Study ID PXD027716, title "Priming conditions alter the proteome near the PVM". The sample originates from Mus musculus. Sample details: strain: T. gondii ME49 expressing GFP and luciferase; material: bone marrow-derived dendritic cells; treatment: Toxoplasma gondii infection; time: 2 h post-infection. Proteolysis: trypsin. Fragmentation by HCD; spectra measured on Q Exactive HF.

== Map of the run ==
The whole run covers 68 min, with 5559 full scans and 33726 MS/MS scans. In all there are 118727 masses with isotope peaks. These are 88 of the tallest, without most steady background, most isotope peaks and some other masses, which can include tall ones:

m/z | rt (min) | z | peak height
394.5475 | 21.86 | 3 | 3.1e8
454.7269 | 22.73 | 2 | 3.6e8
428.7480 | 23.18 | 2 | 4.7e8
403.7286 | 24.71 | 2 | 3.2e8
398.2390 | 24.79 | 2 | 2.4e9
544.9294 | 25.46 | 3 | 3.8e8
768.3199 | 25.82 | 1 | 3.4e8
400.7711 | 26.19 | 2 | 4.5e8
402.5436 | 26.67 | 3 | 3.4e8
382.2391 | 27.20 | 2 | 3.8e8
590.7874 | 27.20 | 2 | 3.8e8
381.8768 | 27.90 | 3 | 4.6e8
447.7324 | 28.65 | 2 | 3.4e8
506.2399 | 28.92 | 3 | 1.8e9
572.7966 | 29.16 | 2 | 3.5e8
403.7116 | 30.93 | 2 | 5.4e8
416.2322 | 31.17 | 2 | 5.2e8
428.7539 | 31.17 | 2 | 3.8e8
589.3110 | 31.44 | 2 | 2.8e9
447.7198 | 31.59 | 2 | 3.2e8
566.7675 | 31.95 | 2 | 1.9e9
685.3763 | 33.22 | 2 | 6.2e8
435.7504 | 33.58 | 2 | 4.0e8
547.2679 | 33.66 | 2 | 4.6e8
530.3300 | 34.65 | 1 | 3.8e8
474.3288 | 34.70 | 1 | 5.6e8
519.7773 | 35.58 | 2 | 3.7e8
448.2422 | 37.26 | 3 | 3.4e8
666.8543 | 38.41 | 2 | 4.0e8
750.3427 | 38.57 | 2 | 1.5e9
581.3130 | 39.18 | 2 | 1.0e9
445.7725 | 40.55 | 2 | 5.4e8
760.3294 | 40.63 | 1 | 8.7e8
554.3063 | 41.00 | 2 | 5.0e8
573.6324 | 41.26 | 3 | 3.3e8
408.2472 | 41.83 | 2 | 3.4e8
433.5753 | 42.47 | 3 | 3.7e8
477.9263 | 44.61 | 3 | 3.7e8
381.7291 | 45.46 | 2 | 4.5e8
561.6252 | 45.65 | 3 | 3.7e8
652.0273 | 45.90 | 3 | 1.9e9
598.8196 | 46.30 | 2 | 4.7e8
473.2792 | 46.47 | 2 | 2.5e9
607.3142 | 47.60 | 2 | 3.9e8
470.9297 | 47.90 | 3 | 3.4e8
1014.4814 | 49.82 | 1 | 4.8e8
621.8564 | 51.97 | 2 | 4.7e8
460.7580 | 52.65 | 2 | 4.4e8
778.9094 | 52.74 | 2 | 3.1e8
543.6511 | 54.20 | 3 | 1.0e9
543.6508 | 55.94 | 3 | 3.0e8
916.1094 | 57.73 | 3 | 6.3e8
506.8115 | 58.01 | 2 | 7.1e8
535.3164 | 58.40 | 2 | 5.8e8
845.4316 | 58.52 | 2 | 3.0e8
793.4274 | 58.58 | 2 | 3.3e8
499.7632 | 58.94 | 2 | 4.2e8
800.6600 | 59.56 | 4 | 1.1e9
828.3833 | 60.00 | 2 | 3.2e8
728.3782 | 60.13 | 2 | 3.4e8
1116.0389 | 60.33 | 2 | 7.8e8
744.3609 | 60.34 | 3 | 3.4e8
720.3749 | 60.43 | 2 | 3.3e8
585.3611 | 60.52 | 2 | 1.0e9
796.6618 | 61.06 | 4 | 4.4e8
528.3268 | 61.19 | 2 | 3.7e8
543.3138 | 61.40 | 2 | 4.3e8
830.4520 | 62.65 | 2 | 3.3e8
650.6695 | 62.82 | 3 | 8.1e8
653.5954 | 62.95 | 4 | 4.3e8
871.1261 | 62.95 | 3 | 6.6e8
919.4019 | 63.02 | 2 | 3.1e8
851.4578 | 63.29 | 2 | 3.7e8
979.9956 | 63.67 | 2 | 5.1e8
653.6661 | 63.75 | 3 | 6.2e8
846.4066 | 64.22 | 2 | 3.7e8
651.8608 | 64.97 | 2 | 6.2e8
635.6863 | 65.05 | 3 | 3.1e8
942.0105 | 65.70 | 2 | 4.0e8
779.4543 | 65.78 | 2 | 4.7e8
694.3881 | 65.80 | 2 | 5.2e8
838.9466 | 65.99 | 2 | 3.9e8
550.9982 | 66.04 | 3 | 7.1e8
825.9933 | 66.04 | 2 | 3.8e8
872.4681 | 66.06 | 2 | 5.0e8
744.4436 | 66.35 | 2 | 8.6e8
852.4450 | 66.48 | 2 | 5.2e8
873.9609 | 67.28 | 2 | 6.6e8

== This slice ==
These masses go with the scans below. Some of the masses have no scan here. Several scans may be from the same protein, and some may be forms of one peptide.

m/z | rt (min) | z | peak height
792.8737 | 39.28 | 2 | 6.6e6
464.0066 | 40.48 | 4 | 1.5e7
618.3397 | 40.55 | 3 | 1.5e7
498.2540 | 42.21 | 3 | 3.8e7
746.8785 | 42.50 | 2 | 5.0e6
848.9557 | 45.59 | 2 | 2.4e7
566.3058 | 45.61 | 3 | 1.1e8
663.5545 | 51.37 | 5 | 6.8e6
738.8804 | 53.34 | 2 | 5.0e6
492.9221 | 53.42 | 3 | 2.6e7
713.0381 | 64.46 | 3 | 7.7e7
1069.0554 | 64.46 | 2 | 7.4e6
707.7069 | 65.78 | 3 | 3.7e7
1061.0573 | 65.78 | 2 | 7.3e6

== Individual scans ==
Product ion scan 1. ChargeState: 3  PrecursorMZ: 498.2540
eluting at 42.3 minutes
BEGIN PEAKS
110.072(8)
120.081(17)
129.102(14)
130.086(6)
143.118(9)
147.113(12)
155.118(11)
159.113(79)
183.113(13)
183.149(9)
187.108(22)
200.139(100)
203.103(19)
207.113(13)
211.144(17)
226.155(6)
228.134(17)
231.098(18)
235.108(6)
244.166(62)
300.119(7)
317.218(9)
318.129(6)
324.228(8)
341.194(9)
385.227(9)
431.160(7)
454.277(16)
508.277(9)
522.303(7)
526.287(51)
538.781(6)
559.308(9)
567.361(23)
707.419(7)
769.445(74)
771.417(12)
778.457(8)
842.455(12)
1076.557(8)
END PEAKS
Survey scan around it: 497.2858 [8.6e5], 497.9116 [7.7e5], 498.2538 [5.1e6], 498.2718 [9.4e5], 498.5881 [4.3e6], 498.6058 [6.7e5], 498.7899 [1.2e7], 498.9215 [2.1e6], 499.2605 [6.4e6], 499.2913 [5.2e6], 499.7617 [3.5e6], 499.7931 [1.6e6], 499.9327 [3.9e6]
Ion assignments: y1 = 147.113, y3 = 317.218, y3 2+ = 159.113, y4 = 454.277, y5 = 567.361, y7 = 771.417, y8 = 842.455, y10 = 1076.557, y10 2+ = 538.781, b2 = 187.108, y1-H2O = 129.102, y1-NH3 = 130.086, y7-CH4SO = 707.419, y8-CH4SO = 778.457, int. TES-H2O = 300.119, int. TES = 318.129, H immonium = 110.072, F immonium = 120.081
Top candidate: SVTESFAGM(ox)IHGLK (secure)
Protein: Cis-aconitate decarboxylase (Acod1, P54987)

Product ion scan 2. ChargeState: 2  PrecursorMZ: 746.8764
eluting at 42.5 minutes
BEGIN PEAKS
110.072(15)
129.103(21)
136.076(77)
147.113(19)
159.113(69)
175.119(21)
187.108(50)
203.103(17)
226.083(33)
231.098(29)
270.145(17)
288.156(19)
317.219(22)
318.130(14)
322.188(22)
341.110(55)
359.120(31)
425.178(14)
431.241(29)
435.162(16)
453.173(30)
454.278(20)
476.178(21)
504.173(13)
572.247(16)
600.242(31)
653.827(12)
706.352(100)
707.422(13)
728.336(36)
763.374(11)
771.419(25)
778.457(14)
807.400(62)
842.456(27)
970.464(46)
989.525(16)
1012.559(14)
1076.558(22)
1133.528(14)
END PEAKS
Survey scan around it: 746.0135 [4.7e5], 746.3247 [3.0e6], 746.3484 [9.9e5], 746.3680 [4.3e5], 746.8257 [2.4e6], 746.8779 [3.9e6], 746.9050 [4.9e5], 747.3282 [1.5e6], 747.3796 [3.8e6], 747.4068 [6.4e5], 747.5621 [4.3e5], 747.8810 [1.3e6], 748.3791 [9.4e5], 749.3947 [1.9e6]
The same neutral mass as scan 1, at another charge and at about the same time. Shared peaks include scan 1's b2, y1, y3, y4, y7, y8 and y10.
Ion assignments: y1 = 147.113, y3 = 317.219, y4 = 454.278, y7 = 771.419, y8 = 842.456, y9 = 989.525, y10 = 1076.558, y12 2+ = 653.827, b2 = 187.108, b3 = 288.156, y1-H2O = 129.103, y7-CH4SO = 707.422, y8-CH4SO = 778.457, y10-CH4SO = 1012.559, b3-H2O = 270.145, a2 = 159.113, int. TES = 318.130, H immonium = 110.072
Top candidate: SVTESFAGM(ox)IHGLK (secure)
Protein: Cis-aconitate decarboxylase (Acod1, P54987)
Looks chimeric with: ENDYYTPTGEFR/2 at m/z 746.32, with y1 = 175.119, y2 = 322.188, b3 = 359.120, y6 = 706.352, y7 = 807.400, y8 = 970.464, y9 = 1133.528

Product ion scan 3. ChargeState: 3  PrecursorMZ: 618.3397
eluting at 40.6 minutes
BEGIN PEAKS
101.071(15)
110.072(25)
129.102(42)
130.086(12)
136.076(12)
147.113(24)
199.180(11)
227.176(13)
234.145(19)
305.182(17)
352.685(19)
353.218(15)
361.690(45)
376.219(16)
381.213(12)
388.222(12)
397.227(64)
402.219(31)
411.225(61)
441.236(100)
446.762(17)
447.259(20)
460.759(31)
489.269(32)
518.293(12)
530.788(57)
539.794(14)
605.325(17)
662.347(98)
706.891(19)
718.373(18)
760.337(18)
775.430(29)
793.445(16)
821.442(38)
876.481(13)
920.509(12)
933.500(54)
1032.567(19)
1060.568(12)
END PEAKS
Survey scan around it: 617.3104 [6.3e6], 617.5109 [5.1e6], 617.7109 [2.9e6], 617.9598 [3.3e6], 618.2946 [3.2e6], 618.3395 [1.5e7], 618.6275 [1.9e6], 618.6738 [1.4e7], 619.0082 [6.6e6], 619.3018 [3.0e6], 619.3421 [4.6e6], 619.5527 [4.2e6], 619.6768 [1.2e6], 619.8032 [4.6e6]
Ion assignments: y1 = 147.113, y2 = 234.145, y3 = 305.182, y4 = 376.219, y5 = 447.259, y6 = 518.293, y7 = 605.325, y8 = 662.347, y9 = 775.430, y9 2+ = 388.222, y10 = 876.481, y11 = 933.500, y12 = 1032.567, y16 2+ = 706.891, b3 = 441.236, b6 2+ = 361.690, b7 = 821.442, b7 2+ = 411.225, b8 = 920.509, b8 2+ = 460.759, b9 2+ = 489.269, b10 2+ = 539.794, y1-H2O = 129.102, y1-NH3 = 130.086, b6-H2O 2+ = 352.685, b7-H2O 2+ = 402.219, b10-H2O = 1060.568, b10-H2O 2+ = 530.788, a7 = 793.445, int. PPSV = 381.213, H immonium = 110.072
Top candidate: RFHPPSVVGTLGSAAAASK (secure)
Protein: Cis-aconitate decarboxylase (Acod1, P54987)

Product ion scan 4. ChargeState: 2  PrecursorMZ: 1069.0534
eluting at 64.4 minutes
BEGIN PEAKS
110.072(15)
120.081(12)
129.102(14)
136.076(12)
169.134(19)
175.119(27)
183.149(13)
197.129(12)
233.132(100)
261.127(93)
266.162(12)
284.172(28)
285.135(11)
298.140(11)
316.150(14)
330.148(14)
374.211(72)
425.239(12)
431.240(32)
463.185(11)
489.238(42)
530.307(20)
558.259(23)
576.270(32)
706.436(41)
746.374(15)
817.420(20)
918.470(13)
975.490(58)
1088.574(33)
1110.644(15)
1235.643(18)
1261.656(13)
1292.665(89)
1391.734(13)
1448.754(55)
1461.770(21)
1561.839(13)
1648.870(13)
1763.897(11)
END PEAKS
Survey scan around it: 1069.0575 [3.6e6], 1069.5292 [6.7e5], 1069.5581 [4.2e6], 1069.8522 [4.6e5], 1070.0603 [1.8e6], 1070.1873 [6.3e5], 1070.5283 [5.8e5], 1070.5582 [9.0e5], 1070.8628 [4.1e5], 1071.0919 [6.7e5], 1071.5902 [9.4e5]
Ion assignments: y2 = 284.172, y3 = 431.240, y4 = 530.307, y7 = 817.420, y8 = 918.470, y9 = 975.490, y10 = 1088.574, y11 = 1235.643, y12 = 1292.665, y13 = 1391.734, y14 = 1448.754, y15 = 1561.839, y16 = 1648.870, y17 = 1763.897, b2 = 261.127, b3 = 374.211, b4 = 489.238, b5 = 576.270, b7 = 746.374, y1-H2O = 129.102, y2-H2O = 266.162, b2-CH4SO = 197.129, b4-CH4SO = 425.239, b5-H2O = 558.259, a2 = 233.132, int. FH = 285.135, int. LDS-H2O = 298.140, int. LDS = 316.150, H immonium = 110.072, F immonium = 120.081
Top candidate: M(ox)ILDSLGVGFLGTGTEVFHK (secure)
Protein: Cis-aconitate decarboxylase (Acod1, P54987)

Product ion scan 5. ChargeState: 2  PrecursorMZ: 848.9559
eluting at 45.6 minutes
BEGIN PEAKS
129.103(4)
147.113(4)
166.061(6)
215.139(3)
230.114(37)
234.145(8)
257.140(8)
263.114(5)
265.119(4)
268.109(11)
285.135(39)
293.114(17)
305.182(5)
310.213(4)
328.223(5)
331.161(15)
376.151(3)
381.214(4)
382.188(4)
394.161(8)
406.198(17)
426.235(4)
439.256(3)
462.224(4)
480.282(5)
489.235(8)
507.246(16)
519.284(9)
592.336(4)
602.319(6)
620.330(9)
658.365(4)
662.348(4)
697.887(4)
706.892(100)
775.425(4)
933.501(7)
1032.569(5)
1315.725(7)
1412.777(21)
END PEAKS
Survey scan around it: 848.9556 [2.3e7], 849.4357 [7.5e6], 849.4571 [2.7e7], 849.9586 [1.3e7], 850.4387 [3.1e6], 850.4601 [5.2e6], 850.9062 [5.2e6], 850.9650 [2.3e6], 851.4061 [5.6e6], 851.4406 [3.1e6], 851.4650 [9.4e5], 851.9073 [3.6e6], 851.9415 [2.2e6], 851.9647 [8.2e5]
Against scan 3, this peptide measures about 156.10 Da lighter. Shared peaks include that scan's y1, y2, y3, y8, y9, y11, y12 and y16 2+. Moved by the same mass: scan 3's b3 to 285.135 (b2 here).
Ion assignments: y1 = 147.113, y2 = 234.145, y3 = 305.182, y8 = 662.348, y9 = 775.425, y11 = 933.501, y12 = 1032.569, y15 = 1315.725, y15 2+ = 658.365, y16 = 1412.777, y16 2+ = 706.892, b2 = 285.135, b3 = 382.188, y1-H2O = 129.103, y16-H2O 2+ = 697.887, a2 = 257.140, int. TL = 215.139, int. SAA = 230.114, int. PPSV = 381.214, int. PPSVV = 480.282
Top candidate: FHPPSVVGTLGSAAAASK (secure)
Protein: Cis-aconitate decarboxylase (Acod1, P54987)

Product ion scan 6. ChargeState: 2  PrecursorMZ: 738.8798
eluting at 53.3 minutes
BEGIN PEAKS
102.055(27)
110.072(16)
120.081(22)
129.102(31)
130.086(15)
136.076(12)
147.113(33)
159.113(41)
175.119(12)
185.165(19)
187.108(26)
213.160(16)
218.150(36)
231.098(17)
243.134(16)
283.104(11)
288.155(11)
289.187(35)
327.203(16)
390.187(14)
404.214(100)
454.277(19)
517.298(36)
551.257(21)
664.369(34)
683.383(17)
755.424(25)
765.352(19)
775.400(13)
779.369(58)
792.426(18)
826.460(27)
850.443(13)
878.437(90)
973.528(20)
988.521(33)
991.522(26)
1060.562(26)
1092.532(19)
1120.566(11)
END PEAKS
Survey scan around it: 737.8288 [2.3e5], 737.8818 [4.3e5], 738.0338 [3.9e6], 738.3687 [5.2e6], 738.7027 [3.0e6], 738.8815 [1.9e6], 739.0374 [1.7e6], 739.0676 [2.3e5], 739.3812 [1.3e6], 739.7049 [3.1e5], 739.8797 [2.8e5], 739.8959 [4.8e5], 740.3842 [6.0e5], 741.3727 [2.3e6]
Compared with scan 2, this peptide measures about 15.99 Da lighter. Recurring here: scan 2's b2, b3, y1 and y4. Shifted by that mass: that scan's y7 to 755.424, y8 to 826.460, y9 to 973.528, y10 to 1060.562.
Ion assignments: y1 = 147.113, y4 = 454.277, y7 = 755.424, y8 = 826.460, y9 = 973.528, y10 = 1060.562, b2 = 187.108, b3 = 288.155, y1-H2O = 129.102, y1-NH3 = 130.086, a2 = 159.113, E immonium = 102.055, H immonium = 110.072, F immonium = 120.081
Top candidate: SVTESFAGMIHGLK (secure)
Protein: Cis-aconitate decarboxylase (Acod1, P54987)

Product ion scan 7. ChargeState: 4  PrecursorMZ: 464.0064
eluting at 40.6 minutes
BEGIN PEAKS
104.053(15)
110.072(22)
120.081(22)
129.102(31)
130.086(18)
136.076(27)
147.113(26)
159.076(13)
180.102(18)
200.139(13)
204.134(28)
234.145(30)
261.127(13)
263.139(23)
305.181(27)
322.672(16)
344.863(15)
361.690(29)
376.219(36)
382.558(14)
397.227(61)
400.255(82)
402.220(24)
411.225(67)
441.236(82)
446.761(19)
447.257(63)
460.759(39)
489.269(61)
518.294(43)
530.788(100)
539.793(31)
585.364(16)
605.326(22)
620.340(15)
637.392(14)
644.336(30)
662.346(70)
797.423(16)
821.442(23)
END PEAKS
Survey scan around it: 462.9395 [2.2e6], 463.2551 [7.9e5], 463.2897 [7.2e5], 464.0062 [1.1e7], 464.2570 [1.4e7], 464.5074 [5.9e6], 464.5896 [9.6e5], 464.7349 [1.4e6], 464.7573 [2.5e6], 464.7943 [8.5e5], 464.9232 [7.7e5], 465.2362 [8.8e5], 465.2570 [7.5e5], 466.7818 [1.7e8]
The same neutral mass as scan 3, at another charge and at about the same time. Recurring here: that scan's y1, y2, y3, y4, y5, y6, y7 and y8.
Ion assignments: y1 = 147.113, y2 = 234.145, y3 = 305.181, y4 = 376.219, y5 = 447.257, y6 = 518.294, y7 = 605.326, y8 = 662.346, b3 = 441.236, b4 3+ = 180.102, b6 2+ = 361.690, b7 = 821.442, b7 2+ = 411.225, b8 2+ = 460.759, b9 2+ = 489.269, b10 2+ = 539.793, y1-H2O = 129.102, y1-NH3 = 130.086, y8-H2O = 644.336, y8-H2O 2+ = 322.672, b7-H2O 2+ = 402.220, b10-H2O 2+ = 530.788, int. GT = 159.076, H immonium = 110.072, F immonium = 120.081
Top candidate: RFHPPSVVGTLGSAAAASK (secure)
Protein: Cis-aconitate decarboxylase (Acod1, P54987)

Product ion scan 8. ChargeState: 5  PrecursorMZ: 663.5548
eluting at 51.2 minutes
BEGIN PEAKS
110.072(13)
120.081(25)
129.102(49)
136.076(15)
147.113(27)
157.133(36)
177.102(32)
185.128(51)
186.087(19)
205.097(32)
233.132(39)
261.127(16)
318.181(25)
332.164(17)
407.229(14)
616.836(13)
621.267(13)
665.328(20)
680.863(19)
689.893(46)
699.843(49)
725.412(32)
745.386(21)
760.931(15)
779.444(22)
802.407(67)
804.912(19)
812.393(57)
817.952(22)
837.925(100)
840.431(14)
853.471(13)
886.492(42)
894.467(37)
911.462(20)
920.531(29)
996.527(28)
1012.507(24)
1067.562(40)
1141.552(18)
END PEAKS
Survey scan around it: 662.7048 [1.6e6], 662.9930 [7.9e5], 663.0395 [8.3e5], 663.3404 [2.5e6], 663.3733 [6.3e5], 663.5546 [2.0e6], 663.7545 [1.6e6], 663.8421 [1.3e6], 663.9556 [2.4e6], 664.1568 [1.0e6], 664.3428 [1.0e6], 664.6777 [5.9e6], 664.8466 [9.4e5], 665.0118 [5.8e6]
Ion assignments: y1 = 147.113, y9 = 920.531, y13 2+ = 689.893, y14 2+ = 725.412, y15 2+ = 760.931, y16 2+ = 817.952, y17 2+ = 853.471, b5 = 621.267, b14 2+ = 699.843, b16 2+ = 804.912, b17 2+ = 840.431, y1-H2O = 129.102, H immonium = 110.072
Top candidate: C(triox)REALAIAVSHAGAPIANAATQTKPLHIGNAAK (outside chance)
Protein: Cis-aconitate decarboxylase (Acod1, P54987), if the peptide is right

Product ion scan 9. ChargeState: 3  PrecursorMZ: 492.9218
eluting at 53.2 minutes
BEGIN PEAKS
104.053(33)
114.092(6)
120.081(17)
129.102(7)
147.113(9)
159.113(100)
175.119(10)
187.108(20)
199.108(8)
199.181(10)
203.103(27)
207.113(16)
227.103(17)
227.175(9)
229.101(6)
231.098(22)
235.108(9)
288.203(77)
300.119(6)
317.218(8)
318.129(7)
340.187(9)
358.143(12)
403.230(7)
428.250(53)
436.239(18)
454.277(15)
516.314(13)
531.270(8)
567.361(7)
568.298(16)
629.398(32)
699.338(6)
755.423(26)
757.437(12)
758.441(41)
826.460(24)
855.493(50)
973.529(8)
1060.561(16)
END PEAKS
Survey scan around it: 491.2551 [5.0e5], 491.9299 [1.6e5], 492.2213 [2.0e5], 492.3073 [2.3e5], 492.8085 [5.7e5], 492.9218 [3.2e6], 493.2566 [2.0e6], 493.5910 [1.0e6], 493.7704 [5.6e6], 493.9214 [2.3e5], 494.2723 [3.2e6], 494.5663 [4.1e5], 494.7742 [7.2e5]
Same neutral mass as scan 6, at another charge and at about the same time. Shared peaks include scan 6's b2, y1, y4, y7, y8, y9 and y10.
Ion assignments: y1 = 147.113, y3 = 317.218, y3 2+ = 159.113, y4 = 454.277, y5 = 567.361, y7 = 755.423, y8 = 826.460, y9 = 973.529, y10 = 1060.561, b2 = 187.108, y1-H2O = 129.102, int. TES-H2O = 300.119, int. TES = 318.129, M immonium = 104.053, F immonium = 120.081
Top candidate: SVTESFAGMIHGLK (secure)
Protein: Cis-aconitate decarboxylase (Acod1, P54987)
Looks chimeric with: MPELIDIR/2 at m/z 493.77, with y1 = 175.119, b2 = 229.101, y2 = 288.203, b3 = 358.143, y3 = 403.230, y4 = 516.314, y5 = 629.398, b6 = 699.338, y6 = 758.441, y7 = 855.493

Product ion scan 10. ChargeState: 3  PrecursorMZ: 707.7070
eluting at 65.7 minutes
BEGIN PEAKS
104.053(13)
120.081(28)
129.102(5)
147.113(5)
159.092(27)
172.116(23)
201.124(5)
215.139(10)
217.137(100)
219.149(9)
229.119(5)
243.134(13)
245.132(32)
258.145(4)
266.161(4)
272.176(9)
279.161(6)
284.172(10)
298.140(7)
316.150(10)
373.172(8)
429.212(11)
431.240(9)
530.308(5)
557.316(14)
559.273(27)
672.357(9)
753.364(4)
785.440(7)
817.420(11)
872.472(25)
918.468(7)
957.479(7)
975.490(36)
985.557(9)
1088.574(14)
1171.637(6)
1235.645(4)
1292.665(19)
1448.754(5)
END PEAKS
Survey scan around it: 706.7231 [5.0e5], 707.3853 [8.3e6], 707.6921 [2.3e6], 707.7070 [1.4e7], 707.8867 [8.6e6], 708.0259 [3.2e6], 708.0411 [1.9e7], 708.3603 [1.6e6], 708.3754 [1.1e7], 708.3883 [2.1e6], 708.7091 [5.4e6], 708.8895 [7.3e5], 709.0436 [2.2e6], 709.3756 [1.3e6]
Against scan 4, this peptide measures about 15.99 Da lighter. Shared peaks include that scan's y4, y7, y8, y9, y10, y11, y12 and y14. Shifted by that mass: that scan's b2 to 245.132.
Ion assignments: y1 = 147.113, y2 = 284.172, y3 = 431.240, y4 = 530.308, y7 = 817.420, y8 = 918.468, y9 = 975.490, y10 = 1088.574, y11 = 1235.645, y12 = 1292.665, y14 = 1448.754, b2 = 245.132, y1-H2O = 129.102, y2-H2O = 266.161, y9-H2O = 957.479, a2 = 217.137, int. SL = 201.124, int. LD = 229.119, int. SLG = 258.145, int. LDS-H2O = 298.140, int. LDS = 316.150, int. DSLG = 373.172, M immonium = 104.053, F immonium = 120.081
Top candidate: MILDSLGVGFLGTGTEVFHK (secure)
Protein: Cis-aconitate decarboxylase (Acod1, P54987)
Looks chimeric with: LEWLSLLPDAEK/2 at m/z 707.39, with b2 = 243.134, b3 = 429.212, y5 = 559.273, y6 = 672.357, y7 = 785.440, y8 = 872.472, y9 = 985.557, y10 = 1171.637

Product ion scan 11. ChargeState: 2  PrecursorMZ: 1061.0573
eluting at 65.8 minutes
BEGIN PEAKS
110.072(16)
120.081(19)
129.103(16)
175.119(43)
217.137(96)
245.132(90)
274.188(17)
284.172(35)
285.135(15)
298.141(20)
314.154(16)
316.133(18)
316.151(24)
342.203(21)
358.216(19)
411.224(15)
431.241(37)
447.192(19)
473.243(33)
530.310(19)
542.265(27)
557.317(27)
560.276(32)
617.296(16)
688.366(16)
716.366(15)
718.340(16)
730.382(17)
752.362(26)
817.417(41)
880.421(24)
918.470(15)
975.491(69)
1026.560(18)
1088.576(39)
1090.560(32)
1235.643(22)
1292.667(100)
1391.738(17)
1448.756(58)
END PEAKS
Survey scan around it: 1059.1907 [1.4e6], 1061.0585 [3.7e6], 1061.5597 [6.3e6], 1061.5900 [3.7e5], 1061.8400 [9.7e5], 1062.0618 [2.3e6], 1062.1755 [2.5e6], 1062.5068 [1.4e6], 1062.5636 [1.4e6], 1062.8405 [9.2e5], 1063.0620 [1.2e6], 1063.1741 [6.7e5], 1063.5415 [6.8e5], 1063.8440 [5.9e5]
The same neutral mass as scan 10, at another charge and at about the same time. Recurring here: that scan's y4, y7, y8, y9, y10, y11, y12 and y14.
Ion assignments: y2 = 284.172, y3 = 431.241, y4 = 530.310, y7 = 817.417, y8 = 918.470, y9 = 975.491, y10 = 1088.576, y11 = 1235.643, y12 = 1292.667, y13 = 1391.738, y14 = 1448.756, b2 = 245.132, b3 = 358.216, b4 = 473.243, b5 = 560.276, b7 = 730.382, y1-H2O = 129.103, y14-NH3 2+ = 716.366, b5-H2O = 542.265, a2 = 217.137, int. FH = 285.135, int. LDS-H2O = 298.141, int. LDS = 316.151, int. ILD = 342.203, H immonium = 110.072, F immonium = 120.081
Top candidate: MILDSLGVGFLGTGTEVFHK (secure)
Protein: Cis-aconitate decarboxylase (Acod1, P54987)

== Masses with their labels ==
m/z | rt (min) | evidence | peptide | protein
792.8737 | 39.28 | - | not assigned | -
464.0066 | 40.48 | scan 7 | RFHPPSVVGTLGSAAAASK | Acod1
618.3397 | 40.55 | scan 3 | RFHPPSVVGTLGSAAAASK | Acod1
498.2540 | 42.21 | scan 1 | SVTESFAGM(ox)IHGLK | Acod1
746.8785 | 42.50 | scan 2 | SVTESFAGM(ox)IHGLK | Acod1
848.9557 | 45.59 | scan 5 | FHPPSVVGTLGSAAAASK | Acod1
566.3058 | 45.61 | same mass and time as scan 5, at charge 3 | FHPPSVVGTLGSAAAASK | Acod1
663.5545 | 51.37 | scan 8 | C(triox)REALAIAVSHAGAPIANAATQTKPLHIGNAAK (only a guess) | Acod1, if the peptide is right
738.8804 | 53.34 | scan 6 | SVTESFAGMIHGLK | Acod1
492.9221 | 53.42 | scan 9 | SVTESFAGMIHGLK | Acod1
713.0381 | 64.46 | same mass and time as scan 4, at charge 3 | M(ox)ILDSLGVGFLGTGTEVFHK | Acod1
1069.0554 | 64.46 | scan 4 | M(ox)ILDSLGVGFLGTGTEVFHK | Acod1
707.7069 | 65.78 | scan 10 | MILDSLGVGFLGTGTEVFHK | Acod1
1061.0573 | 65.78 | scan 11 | MILDSLGVGFLGTGTEVFHK | Acod1

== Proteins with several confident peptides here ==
- Scans 1, 2, 3, 4, 5, 6, 7, 9, 10 and 11: 4 peptides of Cis-aconitate decarboxylase (Acod1, P54987). These scans cover residues 5-18, 33-52 and 157-175 of its 488 residues. Scan 8 may belong here too.